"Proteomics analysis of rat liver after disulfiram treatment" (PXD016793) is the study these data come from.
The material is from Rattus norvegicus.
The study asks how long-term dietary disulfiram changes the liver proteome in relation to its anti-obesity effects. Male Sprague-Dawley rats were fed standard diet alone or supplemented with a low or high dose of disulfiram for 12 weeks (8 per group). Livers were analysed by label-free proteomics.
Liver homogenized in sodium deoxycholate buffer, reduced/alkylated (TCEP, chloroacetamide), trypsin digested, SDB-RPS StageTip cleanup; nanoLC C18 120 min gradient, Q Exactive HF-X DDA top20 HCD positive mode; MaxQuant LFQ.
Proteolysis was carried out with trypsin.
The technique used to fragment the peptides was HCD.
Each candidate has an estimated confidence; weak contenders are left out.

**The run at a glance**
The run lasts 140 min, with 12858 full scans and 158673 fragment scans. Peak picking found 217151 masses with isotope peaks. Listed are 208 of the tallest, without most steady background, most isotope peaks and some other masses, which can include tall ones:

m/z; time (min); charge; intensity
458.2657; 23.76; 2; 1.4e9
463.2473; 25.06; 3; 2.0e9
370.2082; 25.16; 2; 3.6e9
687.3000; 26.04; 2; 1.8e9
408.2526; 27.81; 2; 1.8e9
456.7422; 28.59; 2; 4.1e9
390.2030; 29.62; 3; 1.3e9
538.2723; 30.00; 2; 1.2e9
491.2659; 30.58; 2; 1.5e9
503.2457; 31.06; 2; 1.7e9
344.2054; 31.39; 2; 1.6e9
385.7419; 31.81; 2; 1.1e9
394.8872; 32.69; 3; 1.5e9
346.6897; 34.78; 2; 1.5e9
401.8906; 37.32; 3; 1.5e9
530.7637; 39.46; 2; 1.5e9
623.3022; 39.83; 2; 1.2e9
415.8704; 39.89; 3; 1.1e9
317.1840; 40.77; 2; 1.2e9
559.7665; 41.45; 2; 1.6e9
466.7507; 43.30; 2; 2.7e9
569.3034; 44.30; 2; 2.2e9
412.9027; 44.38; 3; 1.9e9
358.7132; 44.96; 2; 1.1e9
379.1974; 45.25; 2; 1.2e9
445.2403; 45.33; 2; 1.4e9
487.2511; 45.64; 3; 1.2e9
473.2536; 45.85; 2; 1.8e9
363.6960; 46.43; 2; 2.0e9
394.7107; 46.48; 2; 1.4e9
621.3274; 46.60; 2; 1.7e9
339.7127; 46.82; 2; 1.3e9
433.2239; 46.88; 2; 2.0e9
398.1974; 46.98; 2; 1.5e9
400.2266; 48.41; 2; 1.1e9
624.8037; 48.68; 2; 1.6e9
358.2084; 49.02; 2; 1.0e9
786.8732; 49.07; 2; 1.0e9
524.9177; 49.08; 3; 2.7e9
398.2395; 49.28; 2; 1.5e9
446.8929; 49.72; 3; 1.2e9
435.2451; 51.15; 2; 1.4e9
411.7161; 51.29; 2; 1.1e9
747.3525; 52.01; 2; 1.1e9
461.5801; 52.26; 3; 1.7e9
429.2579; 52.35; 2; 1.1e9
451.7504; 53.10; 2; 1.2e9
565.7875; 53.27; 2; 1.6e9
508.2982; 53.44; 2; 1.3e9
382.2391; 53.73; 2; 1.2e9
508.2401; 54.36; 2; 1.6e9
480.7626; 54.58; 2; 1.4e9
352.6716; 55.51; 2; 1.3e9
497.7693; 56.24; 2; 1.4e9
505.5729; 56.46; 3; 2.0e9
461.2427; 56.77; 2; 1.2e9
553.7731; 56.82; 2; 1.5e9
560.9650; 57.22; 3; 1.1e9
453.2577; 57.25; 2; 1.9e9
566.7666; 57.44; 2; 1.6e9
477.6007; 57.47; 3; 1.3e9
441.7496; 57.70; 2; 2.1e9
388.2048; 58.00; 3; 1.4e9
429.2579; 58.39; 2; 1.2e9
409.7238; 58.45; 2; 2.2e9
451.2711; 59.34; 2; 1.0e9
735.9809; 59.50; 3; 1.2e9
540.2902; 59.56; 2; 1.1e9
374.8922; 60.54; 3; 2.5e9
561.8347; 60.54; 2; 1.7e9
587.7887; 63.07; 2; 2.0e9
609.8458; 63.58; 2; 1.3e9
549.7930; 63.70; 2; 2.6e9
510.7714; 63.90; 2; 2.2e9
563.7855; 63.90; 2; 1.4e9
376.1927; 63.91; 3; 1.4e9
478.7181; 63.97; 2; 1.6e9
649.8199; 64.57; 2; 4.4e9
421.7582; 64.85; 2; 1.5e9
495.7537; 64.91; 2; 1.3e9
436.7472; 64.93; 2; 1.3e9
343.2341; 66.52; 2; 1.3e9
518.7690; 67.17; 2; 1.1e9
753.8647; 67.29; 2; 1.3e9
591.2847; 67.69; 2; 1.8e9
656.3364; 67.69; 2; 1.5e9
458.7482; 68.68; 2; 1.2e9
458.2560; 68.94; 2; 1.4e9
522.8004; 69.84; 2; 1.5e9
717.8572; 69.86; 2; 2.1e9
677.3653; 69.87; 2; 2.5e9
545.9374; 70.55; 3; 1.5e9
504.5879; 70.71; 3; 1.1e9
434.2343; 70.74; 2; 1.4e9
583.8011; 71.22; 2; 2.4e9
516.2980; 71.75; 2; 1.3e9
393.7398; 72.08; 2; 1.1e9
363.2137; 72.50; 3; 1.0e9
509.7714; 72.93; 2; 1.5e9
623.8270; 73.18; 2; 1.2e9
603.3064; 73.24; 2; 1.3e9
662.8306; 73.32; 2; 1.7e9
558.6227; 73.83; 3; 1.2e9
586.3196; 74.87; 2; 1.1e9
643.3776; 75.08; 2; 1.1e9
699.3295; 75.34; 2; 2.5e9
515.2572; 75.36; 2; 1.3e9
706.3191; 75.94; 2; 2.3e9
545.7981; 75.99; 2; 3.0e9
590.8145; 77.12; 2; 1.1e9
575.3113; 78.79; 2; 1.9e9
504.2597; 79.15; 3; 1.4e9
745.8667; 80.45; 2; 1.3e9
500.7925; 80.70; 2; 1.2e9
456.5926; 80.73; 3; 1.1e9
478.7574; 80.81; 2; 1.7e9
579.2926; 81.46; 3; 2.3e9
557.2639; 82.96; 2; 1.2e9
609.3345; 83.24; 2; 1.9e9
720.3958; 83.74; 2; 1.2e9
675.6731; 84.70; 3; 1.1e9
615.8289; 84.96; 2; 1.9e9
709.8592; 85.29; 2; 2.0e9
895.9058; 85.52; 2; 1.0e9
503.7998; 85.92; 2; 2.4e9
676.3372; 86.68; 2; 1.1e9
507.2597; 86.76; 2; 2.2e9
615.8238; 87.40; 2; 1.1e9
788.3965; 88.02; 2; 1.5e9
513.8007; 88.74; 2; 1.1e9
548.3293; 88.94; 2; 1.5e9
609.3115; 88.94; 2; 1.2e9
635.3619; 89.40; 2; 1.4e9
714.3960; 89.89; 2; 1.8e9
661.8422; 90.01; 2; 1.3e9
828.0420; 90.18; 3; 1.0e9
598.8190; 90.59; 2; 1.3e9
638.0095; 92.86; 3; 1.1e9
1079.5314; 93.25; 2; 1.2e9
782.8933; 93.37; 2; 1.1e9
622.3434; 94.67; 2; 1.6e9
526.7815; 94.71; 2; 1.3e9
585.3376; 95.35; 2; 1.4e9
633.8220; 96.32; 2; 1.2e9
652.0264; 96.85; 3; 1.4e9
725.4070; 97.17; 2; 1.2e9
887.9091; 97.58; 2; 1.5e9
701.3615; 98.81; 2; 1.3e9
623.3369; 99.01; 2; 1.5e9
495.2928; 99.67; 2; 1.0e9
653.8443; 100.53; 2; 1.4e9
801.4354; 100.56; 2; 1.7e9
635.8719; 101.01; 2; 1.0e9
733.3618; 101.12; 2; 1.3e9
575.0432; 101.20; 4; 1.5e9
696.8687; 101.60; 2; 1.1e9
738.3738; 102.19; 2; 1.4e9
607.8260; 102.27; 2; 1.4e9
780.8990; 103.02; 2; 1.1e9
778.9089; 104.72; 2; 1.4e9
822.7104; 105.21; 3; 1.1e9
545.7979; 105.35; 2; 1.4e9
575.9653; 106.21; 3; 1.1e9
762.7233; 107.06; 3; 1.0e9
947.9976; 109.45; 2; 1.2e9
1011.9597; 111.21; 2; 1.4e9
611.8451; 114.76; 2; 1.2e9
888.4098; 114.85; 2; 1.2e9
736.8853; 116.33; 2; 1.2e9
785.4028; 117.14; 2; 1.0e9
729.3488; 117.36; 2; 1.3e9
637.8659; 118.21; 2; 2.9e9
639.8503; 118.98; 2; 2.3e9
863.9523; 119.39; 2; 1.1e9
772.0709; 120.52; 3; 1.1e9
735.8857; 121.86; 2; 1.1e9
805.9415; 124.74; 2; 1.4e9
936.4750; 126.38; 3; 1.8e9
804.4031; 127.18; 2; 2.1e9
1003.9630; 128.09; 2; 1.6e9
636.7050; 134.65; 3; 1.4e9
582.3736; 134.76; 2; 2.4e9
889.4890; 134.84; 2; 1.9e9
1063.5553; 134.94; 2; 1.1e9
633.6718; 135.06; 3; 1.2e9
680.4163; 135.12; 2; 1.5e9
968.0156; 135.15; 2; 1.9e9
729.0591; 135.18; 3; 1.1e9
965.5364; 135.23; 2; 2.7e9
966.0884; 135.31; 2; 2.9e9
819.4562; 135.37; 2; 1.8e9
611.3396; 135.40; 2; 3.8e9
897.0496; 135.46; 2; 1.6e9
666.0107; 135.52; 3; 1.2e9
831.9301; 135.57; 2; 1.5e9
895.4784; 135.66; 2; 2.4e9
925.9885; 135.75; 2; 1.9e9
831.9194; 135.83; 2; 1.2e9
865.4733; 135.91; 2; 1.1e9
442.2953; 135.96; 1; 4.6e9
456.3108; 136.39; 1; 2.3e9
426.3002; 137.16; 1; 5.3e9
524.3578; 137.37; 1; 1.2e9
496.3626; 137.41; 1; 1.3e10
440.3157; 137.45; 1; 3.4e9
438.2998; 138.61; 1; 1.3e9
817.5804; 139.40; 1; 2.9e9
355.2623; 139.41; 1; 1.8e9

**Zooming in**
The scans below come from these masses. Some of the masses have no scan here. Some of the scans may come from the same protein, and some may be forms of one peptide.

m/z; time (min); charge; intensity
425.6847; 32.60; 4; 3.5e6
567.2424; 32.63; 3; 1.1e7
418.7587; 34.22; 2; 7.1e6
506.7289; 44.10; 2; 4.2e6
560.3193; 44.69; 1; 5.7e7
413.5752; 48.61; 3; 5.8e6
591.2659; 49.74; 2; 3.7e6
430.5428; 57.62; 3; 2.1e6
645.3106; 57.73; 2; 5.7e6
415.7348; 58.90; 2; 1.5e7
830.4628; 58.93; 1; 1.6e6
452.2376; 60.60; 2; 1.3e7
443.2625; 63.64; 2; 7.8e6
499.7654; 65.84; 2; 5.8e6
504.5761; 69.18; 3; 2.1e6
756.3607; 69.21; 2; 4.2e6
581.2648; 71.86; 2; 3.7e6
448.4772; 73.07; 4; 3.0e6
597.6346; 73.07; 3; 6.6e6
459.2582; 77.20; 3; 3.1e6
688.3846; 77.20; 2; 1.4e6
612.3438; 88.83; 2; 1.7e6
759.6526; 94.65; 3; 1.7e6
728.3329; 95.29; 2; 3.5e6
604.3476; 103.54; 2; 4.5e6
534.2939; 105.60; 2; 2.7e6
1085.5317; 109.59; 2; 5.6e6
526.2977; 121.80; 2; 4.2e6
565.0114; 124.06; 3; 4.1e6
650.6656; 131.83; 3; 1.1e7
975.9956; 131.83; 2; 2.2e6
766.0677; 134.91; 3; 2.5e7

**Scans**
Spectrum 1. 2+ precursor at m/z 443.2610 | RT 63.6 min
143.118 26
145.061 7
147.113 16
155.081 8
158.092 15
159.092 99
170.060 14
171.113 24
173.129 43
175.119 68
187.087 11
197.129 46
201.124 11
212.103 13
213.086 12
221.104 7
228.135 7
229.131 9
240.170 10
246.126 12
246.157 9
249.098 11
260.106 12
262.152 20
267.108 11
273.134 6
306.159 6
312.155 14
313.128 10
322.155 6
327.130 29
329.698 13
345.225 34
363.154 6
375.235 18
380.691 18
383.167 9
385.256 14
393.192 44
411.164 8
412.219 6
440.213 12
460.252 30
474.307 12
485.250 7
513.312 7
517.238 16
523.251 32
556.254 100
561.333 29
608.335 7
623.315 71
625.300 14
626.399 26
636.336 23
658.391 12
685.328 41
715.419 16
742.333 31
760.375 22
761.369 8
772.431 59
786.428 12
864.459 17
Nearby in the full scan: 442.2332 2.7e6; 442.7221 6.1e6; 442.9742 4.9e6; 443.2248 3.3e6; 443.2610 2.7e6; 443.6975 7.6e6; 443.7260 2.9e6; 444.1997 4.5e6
Ions assigned:
m/z 143.118: a2
m/z 158.092: y1-NH3
m/z 171.113: b2
m/z 175.119: y1
m/z 212.103: int. GGP
m/z 228.135: b3
m/z 329.698: y6^2+
m/z 375.235: y3
m/z 412.219: b5
m/z 474.307: y4
m/z 561.333: y5
m/z 658.391: y6
m/z 772.431: y8
Ranked matches:
1. LGGPSVSLR, probability 0.99
From: Tether containing UBX domain for GLUT4 (Aspscr1, A6HLH6)

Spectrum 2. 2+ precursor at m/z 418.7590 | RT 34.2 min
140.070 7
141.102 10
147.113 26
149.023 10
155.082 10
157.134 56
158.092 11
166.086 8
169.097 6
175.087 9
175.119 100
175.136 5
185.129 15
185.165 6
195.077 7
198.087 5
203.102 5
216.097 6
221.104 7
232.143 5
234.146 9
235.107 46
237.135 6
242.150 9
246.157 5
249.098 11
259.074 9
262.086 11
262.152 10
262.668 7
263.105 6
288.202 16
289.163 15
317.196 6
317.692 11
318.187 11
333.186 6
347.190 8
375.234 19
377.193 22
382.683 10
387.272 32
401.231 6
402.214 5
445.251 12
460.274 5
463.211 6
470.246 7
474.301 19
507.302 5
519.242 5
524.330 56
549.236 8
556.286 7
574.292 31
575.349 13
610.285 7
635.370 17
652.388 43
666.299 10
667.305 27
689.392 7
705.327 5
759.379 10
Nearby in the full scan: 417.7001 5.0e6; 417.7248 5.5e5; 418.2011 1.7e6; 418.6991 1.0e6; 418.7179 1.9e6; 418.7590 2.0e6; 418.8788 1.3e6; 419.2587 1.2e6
Ions assigned:
m/z 157.134: a2
m/z 158.092: y1-NH3
m/z 175.119: y1
m/z 185.129: b2
m/z 237.135: int. HV
m/z 242.150: int. LQ
m/z 262.668: y4^2+
m/z 288.202: y2
m/z 318.187: y5-NH3^2+
m/z 387.272: y3
m/z 507.302: y4-NH3
m/z 524.330: y4
m/z 635.370: y5-NH3
m/z 652.388: y5
Ranked matches:
1. ALQHVIR, probability 0.95
From: Pipecolic acid and sarcosine oxidase (Pipox, F7EUG0)

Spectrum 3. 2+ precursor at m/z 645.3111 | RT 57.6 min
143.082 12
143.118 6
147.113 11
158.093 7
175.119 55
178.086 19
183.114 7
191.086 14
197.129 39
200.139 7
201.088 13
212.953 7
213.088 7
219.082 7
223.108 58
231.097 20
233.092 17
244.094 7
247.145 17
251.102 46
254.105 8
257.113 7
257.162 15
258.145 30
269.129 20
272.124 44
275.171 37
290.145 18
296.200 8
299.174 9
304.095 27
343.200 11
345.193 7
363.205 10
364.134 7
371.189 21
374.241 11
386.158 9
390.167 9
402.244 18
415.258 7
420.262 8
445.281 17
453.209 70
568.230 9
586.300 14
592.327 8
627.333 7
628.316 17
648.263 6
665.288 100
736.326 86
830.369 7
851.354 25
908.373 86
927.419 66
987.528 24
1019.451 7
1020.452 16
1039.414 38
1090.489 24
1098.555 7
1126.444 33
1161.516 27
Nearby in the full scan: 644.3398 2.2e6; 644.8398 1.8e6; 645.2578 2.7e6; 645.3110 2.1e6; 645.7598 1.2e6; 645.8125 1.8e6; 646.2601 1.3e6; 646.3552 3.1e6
Ions assigned:
m/z 158.093: y1-NH3
m/z 175.119: y1
m/z 183.114: b2-NH3
m/z 200.139: b2
m/z 345.193: b3-H2O
m/z 363.205: b3
m/z 586.300: y4
m/z 830.369: y6
m/z 927.419: y7
m/z 1090.489: y8
m/z 1161.516: y9
Ranked matches:
1. KAYPEDFYTR, probability 0.99
From: Pipecolic acid and sarcosine oxidase (Pipox, F7EUG0)

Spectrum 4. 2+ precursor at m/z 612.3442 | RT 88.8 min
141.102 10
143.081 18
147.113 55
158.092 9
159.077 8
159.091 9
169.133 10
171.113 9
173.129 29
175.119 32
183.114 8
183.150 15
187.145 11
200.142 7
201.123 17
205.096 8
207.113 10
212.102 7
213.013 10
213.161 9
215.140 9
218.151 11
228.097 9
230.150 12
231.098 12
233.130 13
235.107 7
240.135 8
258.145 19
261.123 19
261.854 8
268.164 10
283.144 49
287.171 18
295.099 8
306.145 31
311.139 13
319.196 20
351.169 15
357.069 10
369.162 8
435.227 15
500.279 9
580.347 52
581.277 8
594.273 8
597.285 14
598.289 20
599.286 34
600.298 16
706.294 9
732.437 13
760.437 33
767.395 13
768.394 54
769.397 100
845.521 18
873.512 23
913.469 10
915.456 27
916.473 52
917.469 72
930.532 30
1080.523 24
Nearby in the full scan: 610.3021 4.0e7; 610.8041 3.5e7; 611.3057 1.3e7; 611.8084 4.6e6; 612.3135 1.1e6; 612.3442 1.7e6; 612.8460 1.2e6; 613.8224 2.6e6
Ions assigned:
m/z 147.113: y1
m/z 230.150: y2-CH4SO
m/z 287.171: y3-CH4SO
m/z 351.169: y3
m/z 500.279: b4
m/z 732.437: a6
m/z 760.437: b6
m/z 845.521: a7
m/z 873.512: b7
m/z 930.532: b8
Ranked matches:
1. RTELLFLGM[+15.9949]K, probability 0.90
From: Pipecolic acid and sarcosine oxidase (Pipox, F7EUG0)

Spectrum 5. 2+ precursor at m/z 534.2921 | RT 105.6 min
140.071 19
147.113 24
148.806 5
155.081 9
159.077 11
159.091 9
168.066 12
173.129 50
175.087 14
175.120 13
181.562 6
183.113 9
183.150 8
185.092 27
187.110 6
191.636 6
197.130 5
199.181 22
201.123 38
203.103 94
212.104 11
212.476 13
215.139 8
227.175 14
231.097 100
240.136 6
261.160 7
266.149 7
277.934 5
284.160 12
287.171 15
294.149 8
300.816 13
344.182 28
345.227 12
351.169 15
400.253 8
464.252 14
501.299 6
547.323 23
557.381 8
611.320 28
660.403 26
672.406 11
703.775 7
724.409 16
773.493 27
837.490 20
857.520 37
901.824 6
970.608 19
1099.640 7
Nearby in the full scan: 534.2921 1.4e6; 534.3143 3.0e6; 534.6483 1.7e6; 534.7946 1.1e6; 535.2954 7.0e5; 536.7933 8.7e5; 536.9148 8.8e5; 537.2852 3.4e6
Compared with scan 4, this peptide measures about 156.10 Da lighter. Recurring here: scan 4's y1 and y3. Moved by the same mass: scan 4's b4 to 344.182 (b3 here).
Ions assigned:
m/z 147.113: y1
m/z 203.103: a2
m/z 231.097: b2
m/z 287.171: y3-CH4SO
m/z 294.149: y2
m/z 344.182: b3
m/z 351.169: y3
m/z 400.253: y4-CH4SO
m/z 464.252: y4
m/z 547.323: y5-CH4SO
m/z 611.320: y5
m/z 660.403: y6-CH4SO
m/z 724.409: y6
m/z 773.493: y7-CH4SO
m/z 837.490: y7
Ranked matches:
1. TELLFLGM[+15.9949]K, probability 0.99
From: Pipecolic acid and sarcosine oxidase (Pipox, F7EUG0)
Likely also present: VTTVTEIGKDVIGLR/3 at m/z 534.31, with y1 175.120, b2 201.123, y3 345.227, y5 557.381, y6 672.406, y8 857.520, y9 970.608, y10 1099.640

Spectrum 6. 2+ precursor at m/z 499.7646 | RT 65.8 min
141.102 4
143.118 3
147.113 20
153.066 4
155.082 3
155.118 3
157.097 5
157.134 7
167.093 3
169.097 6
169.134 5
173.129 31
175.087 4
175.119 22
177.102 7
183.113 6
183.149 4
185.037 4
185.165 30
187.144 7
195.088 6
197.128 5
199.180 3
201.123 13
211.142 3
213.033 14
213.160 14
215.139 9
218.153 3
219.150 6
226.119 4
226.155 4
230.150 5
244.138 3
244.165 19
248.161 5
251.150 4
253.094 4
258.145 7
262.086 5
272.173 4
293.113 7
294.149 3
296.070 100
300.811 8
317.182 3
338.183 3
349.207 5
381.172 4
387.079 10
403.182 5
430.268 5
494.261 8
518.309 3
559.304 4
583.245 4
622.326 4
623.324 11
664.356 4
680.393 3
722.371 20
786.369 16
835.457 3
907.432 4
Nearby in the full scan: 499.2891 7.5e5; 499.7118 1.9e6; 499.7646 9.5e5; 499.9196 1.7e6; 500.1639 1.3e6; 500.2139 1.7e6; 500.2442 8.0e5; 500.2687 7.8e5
Ions assigned:
m/z 147.113: y1
m/z 185.165: a2
m/z 213.160: b2
m/z 230.150: y2-CH4SO
m/z 294.149: y2
m/z 317.182: y3-CH4SO
m/z 430.268: y4-CH4SO
m/z 494.261: y4
m/z 559.304: y5-CH4SO
m/z 722.371: y6-CH4SO
m/z 786.369: y6
m/z 835.457: y7-CH4SO
Ranked matches:
1. VLYELSM[+15.9949]K, probability 0.95
From: Pipecolic acid and sarcosine oxidase (Pipox, F7EUG0)

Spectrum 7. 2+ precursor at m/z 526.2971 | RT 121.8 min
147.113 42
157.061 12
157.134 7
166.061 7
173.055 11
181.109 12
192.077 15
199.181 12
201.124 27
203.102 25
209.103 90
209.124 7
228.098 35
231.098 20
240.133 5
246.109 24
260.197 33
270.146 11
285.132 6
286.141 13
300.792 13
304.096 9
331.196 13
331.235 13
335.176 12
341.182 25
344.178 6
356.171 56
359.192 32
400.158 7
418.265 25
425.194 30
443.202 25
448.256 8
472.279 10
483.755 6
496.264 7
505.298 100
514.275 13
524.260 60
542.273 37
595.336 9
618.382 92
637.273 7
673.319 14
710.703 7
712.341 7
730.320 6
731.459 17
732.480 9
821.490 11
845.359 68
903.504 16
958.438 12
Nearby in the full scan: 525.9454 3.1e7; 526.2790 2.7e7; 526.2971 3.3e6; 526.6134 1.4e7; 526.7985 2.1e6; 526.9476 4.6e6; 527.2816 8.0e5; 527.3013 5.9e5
Relative to scan 5, the neutral mass is about 15.99 Da lighter. Recurring here: that scan's b2, b3 and y1. Moved by the same mass: scan 5's y3 to 335.176, y4 to 448.256, y5 to 595.336, y7 to 821.490.
Ions assigned:
m/z 147.113: y1
m/z 203.102: a2
m/z 231.098: b2
m/z 335.176: y3
m/z 344.178: b3
m/z 448.256: y4
m/z 595.336: y5
m/z 821.490: y7
Ranked matches:
1. TELLFLGMK, probability 0.90
From: Pipecolic acid and sarcosine oxidase (Pipox, F7EUG0)

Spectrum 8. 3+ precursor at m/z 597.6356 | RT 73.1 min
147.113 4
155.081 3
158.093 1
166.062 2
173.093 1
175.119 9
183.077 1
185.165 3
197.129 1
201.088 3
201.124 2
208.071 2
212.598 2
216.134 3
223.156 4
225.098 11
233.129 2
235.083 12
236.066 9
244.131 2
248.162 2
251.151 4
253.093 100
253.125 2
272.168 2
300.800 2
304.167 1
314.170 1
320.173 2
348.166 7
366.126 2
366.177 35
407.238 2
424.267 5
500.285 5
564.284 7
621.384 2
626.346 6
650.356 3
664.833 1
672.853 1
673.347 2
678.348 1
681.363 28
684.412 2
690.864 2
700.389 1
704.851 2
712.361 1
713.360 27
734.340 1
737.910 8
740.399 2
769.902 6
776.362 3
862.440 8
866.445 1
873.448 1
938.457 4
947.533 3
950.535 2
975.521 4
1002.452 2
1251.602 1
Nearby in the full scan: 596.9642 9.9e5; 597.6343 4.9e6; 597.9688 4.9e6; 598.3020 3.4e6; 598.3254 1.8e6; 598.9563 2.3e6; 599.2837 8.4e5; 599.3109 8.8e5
Ions assigned:
m/z 155.081: int. PG
m/z 158.093: y1-NH3
m/z 175.119: y1
m/z 223.156: int. HL-CO
m/z 225.098: a2
m/z 235.083: b2-H2O
m/z 251.151: int. HL
m/z 253.093: b2
m/z 304.167: y2
m/z 348.166: b3-H2O
m/z 366.177: b3
m/z 424.267: int. PGLR
m/z 500.285: y4-CH4SO
m/z 564.284: y4
m/z 664.833: y11^2+
m/z 681.363: y12-CH4SO^2+
m/z 704.851: y12-NH3^2+
m/z 712.361: y6-CH4SO
m/z 713.360: y12^2+
m/z 769.902: y13^2+
m/z 776.362: y6
m/z 938.457: y8-CH4SO
m/z 1002.452: y8
Ranked matches:
1. DHLPGLRPEPDIM[+15.9949]ER, probability 0.99
From: Pipecolic acid and sarcosine oxidase (Pipox, F7EUG0)

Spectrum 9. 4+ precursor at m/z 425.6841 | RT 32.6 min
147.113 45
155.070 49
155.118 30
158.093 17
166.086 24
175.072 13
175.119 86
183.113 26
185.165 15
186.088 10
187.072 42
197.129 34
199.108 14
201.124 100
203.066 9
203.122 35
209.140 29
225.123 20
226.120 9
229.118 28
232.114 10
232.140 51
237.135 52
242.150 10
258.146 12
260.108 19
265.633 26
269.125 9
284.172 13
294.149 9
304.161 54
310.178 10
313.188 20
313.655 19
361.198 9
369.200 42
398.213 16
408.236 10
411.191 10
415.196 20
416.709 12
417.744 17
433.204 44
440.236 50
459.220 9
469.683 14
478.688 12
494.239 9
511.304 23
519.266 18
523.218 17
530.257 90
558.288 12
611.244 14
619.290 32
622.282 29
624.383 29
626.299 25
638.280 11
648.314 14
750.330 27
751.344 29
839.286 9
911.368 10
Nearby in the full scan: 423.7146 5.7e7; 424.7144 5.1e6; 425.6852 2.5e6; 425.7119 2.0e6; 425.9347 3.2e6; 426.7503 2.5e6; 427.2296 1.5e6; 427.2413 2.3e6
Ions assigned:
m/z 158.093: y1-NH3
m/z 175.119: y1
m/z 232.114: a2
m/z 260.108: b2
m/z 265.633: y4^2+
m/z 304.161: y2
m/z 415.196: y3-H2O
m/z 433.204: y3
m/z 469.683: b8-H2O^2+
m/z 478.688: b8^2+
m/z 530.257: y4
Ranked matches:
1. VC[+57.0215]YHHGDSVDPEER, probability 0.90
From: Pipecolic acid and sarcosine oxidase (Pipox, F7EUG0)

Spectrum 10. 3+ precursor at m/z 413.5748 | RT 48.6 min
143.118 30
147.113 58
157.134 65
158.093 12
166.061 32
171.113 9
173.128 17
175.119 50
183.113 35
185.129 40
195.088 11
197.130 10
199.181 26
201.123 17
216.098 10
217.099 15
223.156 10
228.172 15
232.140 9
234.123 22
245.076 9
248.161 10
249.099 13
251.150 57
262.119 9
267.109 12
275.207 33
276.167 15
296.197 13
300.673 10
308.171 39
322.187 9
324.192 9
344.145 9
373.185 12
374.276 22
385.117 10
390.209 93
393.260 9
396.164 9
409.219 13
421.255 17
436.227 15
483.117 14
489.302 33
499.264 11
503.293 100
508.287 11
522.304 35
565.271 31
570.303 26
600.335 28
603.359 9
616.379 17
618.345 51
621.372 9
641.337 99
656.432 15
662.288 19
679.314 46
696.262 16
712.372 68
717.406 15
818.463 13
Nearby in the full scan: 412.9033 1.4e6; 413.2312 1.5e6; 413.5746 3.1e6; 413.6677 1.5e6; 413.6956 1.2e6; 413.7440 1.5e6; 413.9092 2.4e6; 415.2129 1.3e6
Ions assigned:
m/z 147.113: y1
m/z 223.156: a2
m/z 251.150: b2
m/z 275.207: y2
m/z 300.673: y5-H2O^2+
m/z 308.171: b3
m/z 344.145: int. VED
m/z 374.276: y3
m/z 393.260: a4
m/z 409.219: int. HGIT
m/z 421.255: b4
m/z 489.302: y4
m/z 522.304: b5
m/z 600.335: y5-H2O
m/z 603.359: b6-H2O
m/z 618.345: y5
m/z 621.372: b6
m/z 818.463: y7
Ranked matches:
1. IHGITVEDVKK, probability 0.99
From: Complement C8 alpha chain (C8a, D3ZWD6)

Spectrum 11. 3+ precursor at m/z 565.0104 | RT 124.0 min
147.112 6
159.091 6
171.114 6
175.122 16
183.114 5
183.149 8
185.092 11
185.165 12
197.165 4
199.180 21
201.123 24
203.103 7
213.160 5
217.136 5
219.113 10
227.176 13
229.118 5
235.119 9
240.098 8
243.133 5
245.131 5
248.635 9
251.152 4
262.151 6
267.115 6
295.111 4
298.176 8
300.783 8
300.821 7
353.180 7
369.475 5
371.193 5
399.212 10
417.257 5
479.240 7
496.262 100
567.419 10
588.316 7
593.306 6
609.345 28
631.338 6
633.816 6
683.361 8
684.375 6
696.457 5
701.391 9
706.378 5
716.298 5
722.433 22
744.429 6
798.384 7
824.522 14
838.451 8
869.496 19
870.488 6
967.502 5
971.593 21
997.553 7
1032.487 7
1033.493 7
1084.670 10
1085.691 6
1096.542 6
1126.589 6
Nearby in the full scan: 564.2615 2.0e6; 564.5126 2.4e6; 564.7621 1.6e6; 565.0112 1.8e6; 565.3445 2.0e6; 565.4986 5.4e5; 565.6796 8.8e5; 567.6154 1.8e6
Ions assigned:
m/z 175.122: y1
m/z 185.165: int. VL-CO
m/z 199.180: int. LL-CO
m/z 213.160: int. VL
m/z 227.176: int. LL
m/z 235.119: int. PH
m/z 243.133: int. LE
m/z 248.635: y4^2+
m/z 262.151: y2
m/z 353.180: int. LEQ-H2O
m/z 371.193: int. LEQ
m/z 399.212: y3
m/z 479.240: y4-NH3
m/z 496.262: y4
m/z 567.419: b5
m/z 609.345: y5
m/z 696.457: b6
m/z 722.433: y6
m/z 824.522: b7
m/z 869.496: y7
m/z 971.593: b8
m/z 997.553: y8
m/z 1084.670: b9
m/z 1126.589: y9
Ranked matches:
1. KVLLLEQFLLPHSR, probability 0.99
From: Pipecolic acid and sarcosine oxidase (Pipox, F7EUG0)
Likely also present: WGDEVEYMLVSFDHENRK/4 at m/z 564.26, with y1 147.112, y3 417.257, y5 683.361, y6 798.384, y8 1032.487

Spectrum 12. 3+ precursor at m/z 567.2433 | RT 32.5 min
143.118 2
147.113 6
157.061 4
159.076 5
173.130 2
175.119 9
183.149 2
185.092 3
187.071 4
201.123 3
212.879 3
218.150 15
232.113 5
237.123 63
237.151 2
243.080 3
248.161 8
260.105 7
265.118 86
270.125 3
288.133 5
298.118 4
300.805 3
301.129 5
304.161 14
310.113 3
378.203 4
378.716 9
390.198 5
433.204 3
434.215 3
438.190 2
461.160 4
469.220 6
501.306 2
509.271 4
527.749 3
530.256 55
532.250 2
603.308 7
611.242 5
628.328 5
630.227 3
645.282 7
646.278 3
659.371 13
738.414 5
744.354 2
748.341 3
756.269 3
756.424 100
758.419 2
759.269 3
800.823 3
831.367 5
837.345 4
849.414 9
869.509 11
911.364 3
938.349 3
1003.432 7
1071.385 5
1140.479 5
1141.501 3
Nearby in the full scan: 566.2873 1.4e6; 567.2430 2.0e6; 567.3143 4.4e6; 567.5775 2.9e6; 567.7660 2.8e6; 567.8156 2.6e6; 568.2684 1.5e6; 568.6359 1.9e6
Same neutral mass as scan 9, in a different charge state and at about the same time. Shared peaks include scan 9's b2, y1, y2, y3 and y4.
Ions assigned:
m/z 175.119: y1
m/z 232.113: a2
m/z 260.105: b2
m/z 304.161: y2
m/z 310.113: int. HGD
m/z 433.204: y3
m/z 438.190: int. YHH
m/z 461.160: int. C[+57.0215]YH
m/z 530.256: y4
m/z 645.282: y5
m/z 744.354: y6
m/z 800.823: y13^2+
m/z 938.349: b8-H2O
m/z 1003.432: y9
m/z 1140.479: y10
Ranked matches:
1. VC[+57.0215]YHHGDSVDPEER, probability 0.99
From: Pipecolic acid and sarcosine oxidase (Pipox, F7EUG0)
Likely also present: TYIPPKGETK/2 at m/z 567.31, with y1 147.113, y2 248.161, b2 265.118, b3 378.203, y6 659.371, y7 756.424, y8 869.509

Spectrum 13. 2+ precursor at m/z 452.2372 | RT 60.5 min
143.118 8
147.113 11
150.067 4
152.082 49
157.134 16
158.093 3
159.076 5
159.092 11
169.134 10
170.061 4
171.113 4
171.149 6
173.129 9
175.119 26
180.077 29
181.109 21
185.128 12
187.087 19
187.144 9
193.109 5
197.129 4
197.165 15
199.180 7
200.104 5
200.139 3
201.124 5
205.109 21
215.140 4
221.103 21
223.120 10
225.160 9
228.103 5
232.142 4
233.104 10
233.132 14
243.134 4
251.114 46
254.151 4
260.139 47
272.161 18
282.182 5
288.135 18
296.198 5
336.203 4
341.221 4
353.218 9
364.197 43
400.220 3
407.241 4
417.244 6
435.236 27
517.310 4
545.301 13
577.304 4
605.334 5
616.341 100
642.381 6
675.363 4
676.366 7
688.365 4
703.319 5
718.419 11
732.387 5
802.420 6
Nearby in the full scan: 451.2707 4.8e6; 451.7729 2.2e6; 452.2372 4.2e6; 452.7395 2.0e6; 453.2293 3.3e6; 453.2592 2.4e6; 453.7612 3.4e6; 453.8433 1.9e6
Ions assigned:
m/z 158.093: y1-NH3
m/z 159.092: W immonium
m/z 175.119: y1
m/z 260.139: a2
m/z 288.135: b2
m/z 400.220: y3-NH3
m/z 417.244: y3
m/z 545.301: y4
m/z 616.341: y5
m/z 802.420: y6
Ranked matches:
1. TWAQLER, probability 0.99
From: Pipecolic acid and sarcosine oxidase (Pipox, F7EUG0)

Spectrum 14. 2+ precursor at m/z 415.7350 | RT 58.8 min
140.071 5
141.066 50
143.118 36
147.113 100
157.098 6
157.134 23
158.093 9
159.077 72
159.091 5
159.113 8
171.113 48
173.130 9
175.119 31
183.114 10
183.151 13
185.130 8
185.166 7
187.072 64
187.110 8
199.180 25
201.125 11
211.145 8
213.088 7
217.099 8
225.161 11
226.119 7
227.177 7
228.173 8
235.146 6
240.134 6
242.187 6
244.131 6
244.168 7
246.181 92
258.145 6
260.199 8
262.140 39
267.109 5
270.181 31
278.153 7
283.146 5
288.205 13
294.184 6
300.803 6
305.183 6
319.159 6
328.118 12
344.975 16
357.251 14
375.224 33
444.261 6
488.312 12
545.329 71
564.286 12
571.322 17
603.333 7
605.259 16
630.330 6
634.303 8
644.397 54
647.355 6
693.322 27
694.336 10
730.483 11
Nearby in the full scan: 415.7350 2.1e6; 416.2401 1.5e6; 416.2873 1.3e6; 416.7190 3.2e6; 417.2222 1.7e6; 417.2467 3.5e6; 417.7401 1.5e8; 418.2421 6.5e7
Ions assigned:
m/z 147.113: y1
m/z 159.077: a2
m/z 187.072: b2
m/z 244.131: y2-H2O
m/z 258.145: a3
m/z 262.140: y2
m/z 270.181: int. VGL
m/z 375.224: y3
m/z 488.312: y4
m/z 545.329: y5
m/z 644.397: y6
Ranked matches:
1. GEVGLLDK, probability 0.95
From: Pipecolic acid and sarcosine oxidase (Pipox, F7EUG0)

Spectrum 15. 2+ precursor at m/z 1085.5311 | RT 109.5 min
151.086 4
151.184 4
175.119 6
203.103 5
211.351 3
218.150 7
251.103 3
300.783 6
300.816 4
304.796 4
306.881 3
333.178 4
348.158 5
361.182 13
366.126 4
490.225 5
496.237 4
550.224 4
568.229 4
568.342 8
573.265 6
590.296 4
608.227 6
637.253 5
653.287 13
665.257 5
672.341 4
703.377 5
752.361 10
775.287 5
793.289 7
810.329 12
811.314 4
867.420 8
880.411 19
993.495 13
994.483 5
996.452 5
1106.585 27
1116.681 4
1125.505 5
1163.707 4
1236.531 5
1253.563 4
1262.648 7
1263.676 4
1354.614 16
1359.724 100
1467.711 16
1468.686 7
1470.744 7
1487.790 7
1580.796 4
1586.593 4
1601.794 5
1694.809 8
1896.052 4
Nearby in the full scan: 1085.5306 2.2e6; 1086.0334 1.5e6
Ions assigned:
m/z 218.150: y2
m/z 333.178: y3
m/z 496.237: y4
m/z 573.265: b6-NH3
m/z 590.296: b6
m/z 703.377: b7
m/z 867.420: y8
m/z 996.452: y9
m/z 1125.505: y10
m/z 1236.531: y11-NH3
m/z 1253.563: y11
m/z 1354.614: y12
m/z 1467.711: y13
m/z 1470.744: b14-H2O
m/z 1580.796: y14
m/z 1694.809: y15
Ranked matches:
1. AALGYNILTQEEGQSVYDAK, probability 0.90
From: Complement C8 alpha chain (C8a, D3ZWD6)

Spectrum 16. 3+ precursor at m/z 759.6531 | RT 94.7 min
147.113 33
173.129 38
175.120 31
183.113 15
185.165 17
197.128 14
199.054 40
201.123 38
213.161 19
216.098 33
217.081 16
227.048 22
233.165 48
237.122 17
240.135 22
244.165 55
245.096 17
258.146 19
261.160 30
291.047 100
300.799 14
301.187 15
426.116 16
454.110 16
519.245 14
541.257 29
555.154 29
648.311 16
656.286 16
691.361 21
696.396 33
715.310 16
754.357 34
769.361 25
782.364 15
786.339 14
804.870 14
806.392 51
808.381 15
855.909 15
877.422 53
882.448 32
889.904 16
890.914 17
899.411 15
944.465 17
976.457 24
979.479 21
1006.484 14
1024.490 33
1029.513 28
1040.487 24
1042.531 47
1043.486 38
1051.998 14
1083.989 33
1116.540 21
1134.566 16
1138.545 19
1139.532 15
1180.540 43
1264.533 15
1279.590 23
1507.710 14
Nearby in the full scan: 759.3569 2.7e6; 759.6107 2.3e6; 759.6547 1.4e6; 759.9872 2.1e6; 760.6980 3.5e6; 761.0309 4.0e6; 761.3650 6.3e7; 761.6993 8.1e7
Ions assigned:
m/z 147.113: y1
m/z 227.048: b2-CH4SO
m/z 244.165: y2
m/z 291.047: b2
m/z 426.116: a3
m/z 454.110: b3
m/z 541.257: y4
m/z 555.154: b4
m/z 648.311: y10^2+
m/z 656.286: y5
m/z 754.357: y12^2+
m/z 769.361: y6
m/z 804.870: y13^2+
m/z 882.448: y7
m/z 1029.513: y8
m/z 1507.710: y12
Ranked matches:
1. C[+39.9949]M[+15.9949]YTNTPDEHFILDC[+57.0215]HPK, probability 0.90
From: Pipecolic acid and sarcosine oxidase (Pipox, F7EUG0)

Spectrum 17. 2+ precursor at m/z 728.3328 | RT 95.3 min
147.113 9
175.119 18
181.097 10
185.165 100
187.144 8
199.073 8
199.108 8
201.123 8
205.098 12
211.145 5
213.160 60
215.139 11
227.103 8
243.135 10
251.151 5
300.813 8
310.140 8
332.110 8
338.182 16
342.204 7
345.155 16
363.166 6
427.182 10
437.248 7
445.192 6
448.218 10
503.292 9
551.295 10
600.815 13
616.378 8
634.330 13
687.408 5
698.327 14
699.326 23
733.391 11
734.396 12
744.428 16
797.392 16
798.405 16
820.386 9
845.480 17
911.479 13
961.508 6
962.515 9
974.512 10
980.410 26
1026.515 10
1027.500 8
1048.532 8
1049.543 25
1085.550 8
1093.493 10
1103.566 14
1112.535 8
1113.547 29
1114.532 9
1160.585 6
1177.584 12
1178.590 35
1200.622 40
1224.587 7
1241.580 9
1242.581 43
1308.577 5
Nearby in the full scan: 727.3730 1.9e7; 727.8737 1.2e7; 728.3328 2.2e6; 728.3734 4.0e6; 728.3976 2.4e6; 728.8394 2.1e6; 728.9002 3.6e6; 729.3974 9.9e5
Ions assigned:
m/z 147.113: y1
m/z 205.098: b2
m/z 345.155: b4-H2O
m/z 363.166: b4
m/z 448.218: y3
m/z 820.386: y7
m/z 980.410: y8
m/z 1093.493: y9
m/z 1308.577: y12
Ranked matches:
1. FGGTIC[+57.0215]SGDIWDK, probability 0.90
From: Complement C8 alpha chain (C8a, D3ZWD6)
Likely also present: VLESDLVM[+15.9949]NVYR/2 at m/z 727.37, with y1 175.119, b2 213.160, y2 338.182, b3 342.204, y3 437.248, y4 551.295, y5 698.327, y6 797.392, y9 1112.535, y10 1241.580

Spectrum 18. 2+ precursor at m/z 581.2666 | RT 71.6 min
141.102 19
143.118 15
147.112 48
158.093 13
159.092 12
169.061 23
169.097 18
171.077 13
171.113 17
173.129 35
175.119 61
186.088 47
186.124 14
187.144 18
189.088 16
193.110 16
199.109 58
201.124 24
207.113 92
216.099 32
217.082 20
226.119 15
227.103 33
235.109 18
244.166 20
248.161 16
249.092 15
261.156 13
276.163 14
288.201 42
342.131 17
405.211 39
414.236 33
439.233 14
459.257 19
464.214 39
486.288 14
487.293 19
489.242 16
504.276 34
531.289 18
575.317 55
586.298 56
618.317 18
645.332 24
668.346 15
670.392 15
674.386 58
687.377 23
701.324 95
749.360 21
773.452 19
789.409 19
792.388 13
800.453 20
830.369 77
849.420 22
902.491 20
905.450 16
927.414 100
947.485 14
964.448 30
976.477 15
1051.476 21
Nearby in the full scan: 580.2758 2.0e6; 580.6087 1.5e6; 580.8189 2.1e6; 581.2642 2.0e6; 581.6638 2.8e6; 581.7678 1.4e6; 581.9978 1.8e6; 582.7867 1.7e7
Relative to scan 3, the neutral mass is about 128.09 Da lighter. Recurring here: scan 3's y1, y4, y6 and y7. Moved by the same mass: scan 3's b3 to 235.109 (b2 here).
Ions assigned:
m/z 158.093: y1-NH3
m/z 175.119: y1
m/z 207.113: a2
m/z 235.109: b2
m/z 276.163: y2
m/z 342.131: int. PED
m/z 439.233: y3
m/z 464.214: y7^2+
m/z 586.298: y4
m/z 701.324: y5
m/z 830.369: y6
m/z 927.414: y7
Ranked matches:
1. AYPEDFYTR, probability 0.99
From: Pipecolic acid and sarcosine oxidase (Pipox, F7EUG0)

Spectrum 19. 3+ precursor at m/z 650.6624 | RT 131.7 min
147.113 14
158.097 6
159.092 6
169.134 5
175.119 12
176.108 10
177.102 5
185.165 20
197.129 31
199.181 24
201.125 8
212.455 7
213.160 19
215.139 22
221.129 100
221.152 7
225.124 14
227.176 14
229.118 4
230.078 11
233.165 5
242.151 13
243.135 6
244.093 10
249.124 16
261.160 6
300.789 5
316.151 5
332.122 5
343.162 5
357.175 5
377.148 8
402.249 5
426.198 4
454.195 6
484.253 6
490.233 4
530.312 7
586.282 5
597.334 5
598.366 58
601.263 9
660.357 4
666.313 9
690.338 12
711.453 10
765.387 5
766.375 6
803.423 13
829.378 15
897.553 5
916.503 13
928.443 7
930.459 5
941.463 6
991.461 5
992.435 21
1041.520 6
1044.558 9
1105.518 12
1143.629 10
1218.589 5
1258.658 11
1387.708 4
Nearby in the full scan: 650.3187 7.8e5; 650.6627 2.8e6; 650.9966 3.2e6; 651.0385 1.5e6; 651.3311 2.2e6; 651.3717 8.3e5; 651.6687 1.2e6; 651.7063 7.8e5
Ions assigned:
m/z 147.113: y1
m/z 197.129: y3^2+
m/z 221.129: a2
m/z 249.124: b2
m/z 316.151: int. SDI
m/z 343.162: int. QDV
m/z 357.175: int. DIQ
m/z 530.312: y4
m/z 690.338: y5
m/z 803.423: y6
m/z 916.503: y7
m/z 1044.558: y8
m/z 1143.629: y9
m/z 1258.658: y10
Ranked matches:
1. TFSDIQDVQILC[+57.0215]HFVK, probability 0.99
From: Pipecolic acid and sarcosine oxidase (Pipox, F7EUG0)
Likely also present: IQNQLQTDLSVIPVINR/3 at m/z 651.04, with y1 175.119, b2 242.151, b4 484.253, b5 597.334, y5 598.366, y6 711.453, y8 897.553, b8 941.463

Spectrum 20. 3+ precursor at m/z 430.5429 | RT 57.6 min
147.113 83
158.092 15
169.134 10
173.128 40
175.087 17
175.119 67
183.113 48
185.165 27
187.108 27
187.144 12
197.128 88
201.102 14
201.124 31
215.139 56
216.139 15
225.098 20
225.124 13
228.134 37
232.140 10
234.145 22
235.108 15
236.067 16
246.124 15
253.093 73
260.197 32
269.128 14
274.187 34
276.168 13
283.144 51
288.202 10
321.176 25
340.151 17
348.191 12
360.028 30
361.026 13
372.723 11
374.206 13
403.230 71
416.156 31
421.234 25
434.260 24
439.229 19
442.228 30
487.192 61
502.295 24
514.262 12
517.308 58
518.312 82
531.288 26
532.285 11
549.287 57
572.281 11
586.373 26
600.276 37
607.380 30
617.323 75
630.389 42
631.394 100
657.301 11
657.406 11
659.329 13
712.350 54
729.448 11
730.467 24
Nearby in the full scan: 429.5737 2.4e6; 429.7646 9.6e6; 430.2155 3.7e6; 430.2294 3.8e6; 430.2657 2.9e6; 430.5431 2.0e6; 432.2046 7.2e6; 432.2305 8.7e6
Relative to scan 18, this peptide measures about 128.09 Da heavier. Shared peaks include scan 18's y1, y2 and y3.
Ions assigned:
m/z 158.092: y1-NH3
m/z 175.119: y1
m/z 183.113: b2-NH3
m/z 276.168: y2
m/z 439.229: y3
m/z 572.281: b5-NH3
Ranked matches:
1. KAYPEDFYTR, probability 0.90
From: Pipecolic acid and sarcosine oxidase (Pipox, F7EUG0)

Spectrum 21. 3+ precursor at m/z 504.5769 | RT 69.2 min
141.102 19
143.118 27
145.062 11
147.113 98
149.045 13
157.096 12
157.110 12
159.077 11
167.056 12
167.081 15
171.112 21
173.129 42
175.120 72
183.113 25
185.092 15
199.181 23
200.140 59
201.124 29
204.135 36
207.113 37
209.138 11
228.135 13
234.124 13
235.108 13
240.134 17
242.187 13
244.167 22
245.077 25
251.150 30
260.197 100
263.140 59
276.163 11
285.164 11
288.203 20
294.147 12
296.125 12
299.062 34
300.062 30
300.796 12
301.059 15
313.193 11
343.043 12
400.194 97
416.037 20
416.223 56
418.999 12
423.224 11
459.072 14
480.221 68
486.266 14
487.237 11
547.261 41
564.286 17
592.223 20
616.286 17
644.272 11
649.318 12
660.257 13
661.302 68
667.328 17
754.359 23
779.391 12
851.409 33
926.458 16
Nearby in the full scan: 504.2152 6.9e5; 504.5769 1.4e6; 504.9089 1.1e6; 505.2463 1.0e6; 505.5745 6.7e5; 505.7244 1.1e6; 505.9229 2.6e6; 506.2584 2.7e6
Ions assigned:
m/z 147.113: y1
m/z 242.187: y2-H2O
m/z 260.197: y2
m/z 285.164: b2
m/z 400.194: b3
m/z 547.261: b4
m/z 592.223: int. PSEYD
m/z 644.272: b5-NH3
m/z 649.318: y5-H2O
m/z 661.302: b5
m/z 667.328: y5
m/z 754.359: y6
m/z 851.409: y7
Ranked matches:
1. RQDFNPSEYDLK, probability 0.99
From: Tether containing UBX domain for GLUT4 (Aspscr1, A6HLH6)

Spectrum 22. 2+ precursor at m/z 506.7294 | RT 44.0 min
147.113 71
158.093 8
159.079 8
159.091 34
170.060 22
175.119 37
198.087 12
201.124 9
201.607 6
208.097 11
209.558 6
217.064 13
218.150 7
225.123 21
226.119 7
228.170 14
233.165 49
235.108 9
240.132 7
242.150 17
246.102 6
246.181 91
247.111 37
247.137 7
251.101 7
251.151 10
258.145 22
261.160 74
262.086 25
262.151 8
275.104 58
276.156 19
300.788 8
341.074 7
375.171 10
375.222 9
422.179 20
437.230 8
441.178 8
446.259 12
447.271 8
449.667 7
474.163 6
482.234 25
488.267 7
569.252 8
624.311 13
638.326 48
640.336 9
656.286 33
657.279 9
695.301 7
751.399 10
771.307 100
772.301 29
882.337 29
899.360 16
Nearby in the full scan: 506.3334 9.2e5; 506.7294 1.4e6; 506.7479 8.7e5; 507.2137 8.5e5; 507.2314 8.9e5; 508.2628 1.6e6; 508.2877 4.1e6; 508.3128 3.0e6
Ions assigned:
m/z 158.093: y1-NH3
m/z 175.119: y1
m/z 225.123: b2-NH3
m/z 242.150: b2
m/z 262.151: y2
m/z 422.179: y3
m/z 441.178: y7-H2O^2+
m/z 569.252: y4
m/z 656.286: y5
m/z 771.307: y6
m/z 882.337: y7-NH3
m/z 899.360: y7
Ranked matches:
1. LQDSFC[+57.0215]SR, probability 0.99
From: Tether containing UBX domain for GLUT4 (Aspscr1, A6HLH6)

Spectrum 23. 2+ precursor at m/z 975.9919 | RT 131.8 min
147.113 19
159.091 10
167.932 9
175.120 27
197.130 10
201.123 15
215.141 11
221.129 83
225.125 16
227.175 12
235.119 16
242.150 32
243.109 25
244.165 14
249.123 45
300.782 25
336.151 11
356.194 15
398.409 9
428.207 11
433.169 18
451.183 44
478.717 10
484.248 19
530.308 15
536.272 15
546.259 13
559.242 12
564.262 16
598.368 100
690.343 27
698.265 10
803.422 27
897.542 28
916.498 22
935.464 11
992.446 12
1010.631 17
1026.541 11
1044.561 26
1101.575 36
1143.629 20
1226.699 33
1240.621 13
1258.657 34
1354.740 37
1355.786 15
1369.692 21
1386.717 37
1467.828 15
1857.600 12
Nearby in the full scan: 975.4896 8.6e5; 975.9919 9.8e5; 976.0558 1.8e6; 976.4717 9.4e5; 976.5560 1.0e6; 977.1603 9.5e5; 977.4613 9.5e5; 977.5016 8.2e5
Ions assigned:
m/z 147.113: y1
m/z 221.129: a2
m/z 227.175: int. IL
m/z 242.150: int. IQ
m/z 249.123: b2
m/z 336.151: b3
m/z 433.169: b4-H2O
m/z 451.183: b4
m/z 530.308: y4
m/z 536.272: a5
m/z 546.259: b5-H2O
m/z 564.262: b5
m/z 690.343: y5
m/z 803.422: y6
m/z 916.498: y7
m/z 1044.561: y8
m/z 1143.629: y9
m/z 1258.657: y10
m/z 1369.692: y11-NH3
m/z 1386.717: y11
Ranked matches:
1. TFSDIQDVQILC[+57.0215]HFVK selected as M+1, probability 0.99
From: Pipecolic acid and sarcosine oxidase (Pipox, F7EUG0)

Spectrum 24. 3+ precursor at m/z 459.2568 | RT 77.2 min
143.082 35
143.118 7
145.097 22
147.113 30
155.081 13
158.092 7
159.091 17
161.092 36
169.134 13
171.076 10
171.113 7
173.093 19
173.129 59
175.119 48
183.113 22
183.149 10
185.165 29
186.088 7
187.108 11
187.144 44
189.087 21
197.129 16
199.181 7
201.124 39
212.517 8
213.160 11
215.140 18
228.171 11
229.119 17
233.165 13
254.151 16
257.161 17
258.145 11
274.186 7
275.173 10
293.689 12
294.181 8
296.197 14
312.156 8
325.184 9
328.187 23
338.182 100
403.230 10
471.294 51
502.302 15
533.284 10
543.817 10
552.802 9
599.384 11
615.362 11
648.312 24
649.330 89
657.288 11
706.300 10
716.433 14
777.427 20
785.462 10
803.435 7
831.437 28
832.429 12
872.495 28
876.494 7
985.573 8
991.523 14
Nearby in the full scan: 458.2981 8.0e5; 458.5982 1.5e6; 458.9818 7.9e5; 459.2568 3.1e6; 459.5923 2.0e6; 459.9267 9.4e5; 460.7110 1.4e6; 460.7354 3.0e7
Ions assigned:
m/z 145.097: a2
m/z 155.081: b2-H2O
m/z 158.092: y1-NH3
m/z 173.093: b2
m/z 175.119: y1
m/z 254.151: b3-H2O
m/z 312.156: int. PVD
m/z 328.187: int. VID
m/z 338.182: y2
m/z 552.802: y9^2+
m/z 649.330: y5
m/z 777.427: y6
m/z 876.494: y7
m/z 991.523: y8
Ranked matches:
1. ATVIDVKPVDYR, probability 0.99
From: Replication protein A subunit (Rpa1, Q7TP21)
Likely also present: STVTLSWKPVQK/3 at m/z 458.60, with y1 147.113, b2 189.087, y2 275.173, y4 471.294, y5 599.384, y6 785.462, y7 872.495

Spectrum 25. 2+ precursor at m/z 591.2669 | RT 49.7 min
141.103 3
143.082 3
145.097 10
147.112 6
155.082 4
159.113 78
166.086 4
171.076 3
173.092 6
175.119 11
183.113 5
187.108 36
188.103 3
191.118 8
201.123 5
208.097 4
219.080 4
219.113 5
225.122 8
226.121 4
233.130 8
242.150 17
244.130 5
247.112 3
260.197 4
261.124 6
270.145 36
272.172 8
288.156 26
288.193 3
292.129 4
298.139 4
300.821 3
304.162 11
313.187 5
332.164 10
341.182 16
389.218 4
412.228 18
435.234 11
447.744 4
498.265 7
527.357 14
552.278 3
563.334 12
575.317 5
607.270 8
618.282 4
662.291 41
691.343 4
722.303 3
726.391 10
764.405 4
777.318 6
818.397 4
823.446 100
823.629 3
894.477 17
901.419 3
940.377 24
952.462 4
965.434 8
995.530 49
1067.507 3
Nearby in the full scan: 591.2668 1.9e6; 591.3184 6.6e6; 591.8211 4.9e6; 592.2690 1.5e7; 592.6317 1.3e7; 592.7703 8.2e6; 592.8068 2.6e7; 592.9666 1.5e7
Ions assigned:
m/z 175.119: y1
m/z 225.122: b2-NH3
m/z 242.150: b2
m/z 304.162: y2
m/z 662.291: y5
m/z 777.318: y6
m/z 940.377: y7
Ranked matches:
1. LQYDPTC[+57.0215]ER, probability 0.99
From: Complement C8 alpha chain (C8a, D3ZWD6)
Likely also present: SVTAPYKYPR/2 at m/z 591.32, with b2 187.108, y2 272.172, b3 288.156, y3 435.234, y4 563.334, y5 726.391, y6 823.446, y7 894.477, y8 995.530

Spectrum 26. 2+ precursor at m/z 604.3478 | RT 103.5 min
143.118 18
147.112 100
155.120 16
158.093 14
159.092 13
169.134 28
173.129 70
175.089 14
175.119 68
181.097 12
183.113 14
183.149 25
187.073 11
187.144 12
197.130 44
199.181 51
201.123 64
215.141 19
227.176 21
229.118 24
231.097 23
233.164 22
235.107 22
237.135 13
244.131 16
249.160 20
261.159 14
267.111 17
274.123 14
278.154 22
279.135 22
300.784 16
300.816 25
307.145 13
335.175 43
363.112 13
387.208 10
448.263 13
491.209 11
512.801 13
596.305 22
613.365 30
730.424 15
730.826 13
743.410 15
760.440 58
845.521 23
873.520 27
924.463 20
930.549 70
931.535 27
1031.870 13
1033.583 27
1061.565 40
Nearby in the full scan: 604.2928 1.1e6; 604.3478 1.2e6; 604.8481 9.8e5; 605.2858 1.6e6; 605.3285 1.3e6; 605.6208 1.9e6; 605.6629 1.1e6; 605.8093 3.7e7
Compared with scan 4, the neutral mass is about 15.99 Da lighter. Shared peaks include scan 4's b6, b7, b8 and y1. Shifted by that mass: that scan's y3 to 335.175.
Ions assigned:
m/z 147.112: y1
m/z 278.154: y2
m/z 335.175: y3
m/z 448.263: y4
m/z 613.365: b5
m/z 743.410: b6-NH3
m/z 760.440: b6
m/z 845.521: a7
m/z 873.520: b7
m/z 930.549: b8
m/z 1033.583: y9-H2O
m/z 1061.565: b9
Ranked matches:
1. RTELLFLGMK, probability 0.99
From: Pipecolic acid and sarcosine oxidase (Pipox, F7EUG0)

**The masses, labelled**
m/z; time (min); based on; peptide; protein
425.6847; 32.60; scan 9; VC[+57.0215]YHHGDSVDPEER; Pipox
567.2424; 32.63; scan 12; VC[+57.0215]YHHGDSVDPEER; Pipox
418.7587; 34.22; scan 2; ALQHVIR; Pipox
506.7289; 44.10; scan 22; LQDSFC[+57.0215]SR; Aspscr1
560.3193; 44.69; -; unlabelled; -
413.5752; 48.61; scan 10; IHGITVEDVKK; C8a
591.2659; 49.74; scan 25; LQYDPTC[+57.0215]ER; C8a
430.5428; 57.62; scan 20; KAYPEDFYTR; Pipox
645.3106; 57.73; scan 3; KAYPEDFYTR; Pipox
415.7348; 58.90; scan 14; GEVGLLDK; Pipox
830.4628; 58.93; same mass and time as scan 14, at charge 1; GEVGLLDK; Pipox
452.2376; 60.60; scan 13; TWAQLER; Pipox
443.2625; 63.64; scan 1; LGGPSVSLR; Aspscr1
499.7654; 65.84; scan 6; VLYELSM[+15.9949]K; Pipox
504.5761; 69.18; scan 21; RQDFNPSEYDLK; Aspscr1
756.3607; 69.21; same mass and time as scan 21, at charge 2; RQDFNPSEYDLK; Aspscr1
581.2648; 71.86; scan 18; AYPEDFYTR; Pipox
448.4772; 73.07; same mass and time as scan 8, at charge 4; DHLPGLRPEPDIM[+15.9949]ER; Pipox
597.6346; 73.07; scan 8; DHLPGLRPEPDIM[+15.9949]ER; Pipox
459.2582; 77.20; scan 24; ATVIDVKPVDYR; Rpa1
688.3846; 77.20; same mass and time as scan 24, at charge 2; ATVIDVKPVDYR; Rpa1
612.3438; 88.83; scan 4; RTELLFLGM[+15.9949]K; Pipox
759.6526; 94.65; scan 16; C[+39.9949]M[+15.9949]YTNTPDEHFILDC[+57.0215]HPK; Pipox
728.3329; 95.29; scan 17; FGGTIC[+57.0215]SGDIWDK; C8a
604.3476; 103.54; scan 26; RTELLFLGMK; Pipox
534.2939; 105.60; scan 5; TELLFLGM[+15.9949]K; Pipox
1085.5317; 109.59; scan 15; AALGYNILTQEEGQSVYDAK; C8a
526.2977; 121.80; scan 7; TELLFLGMK; Pipox
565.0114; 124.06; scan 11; KVLLLEQFLLPHSR; Pipox
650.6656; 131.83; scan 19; TFSDIQDVQILC[+57.0215]HFVK; Pipox
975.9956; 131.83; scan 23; TFSDIQDVQILC[+57.0215]HFVK selected as M+1; Pipox
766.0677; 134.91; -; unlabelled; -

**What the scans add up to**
- Scans 1, 21 and 22: 3 peptides of Tether containing UBX domain for GLUT4 (Aspscr1, A6HLH6). These scans cover residues 42-53, 104-111 and 268-276 of its 575 residues.
- Scans 2, 3, 4, 5, 6, 7, 8, 9, 11, 12, 13, 14, 16, 18, 19, 20, 23 and 26: 13 peptides of Pipecolic acid and sarcosine oxidase (Pipox, F7EUG0). These scans cover residues 62-75, 87-96, 104-110, 119-128, 167-174, 187-193, 300-313, 318-366 and 390-397 of its 420 residues.
- Scans 10, 15, 17 and 25: 4 peptides of Complement C8 alpha chain (C8a, D3ZWD6). These scans cover residues 69-81, 152-171, 188-196 and 364-374 of its 587 residues.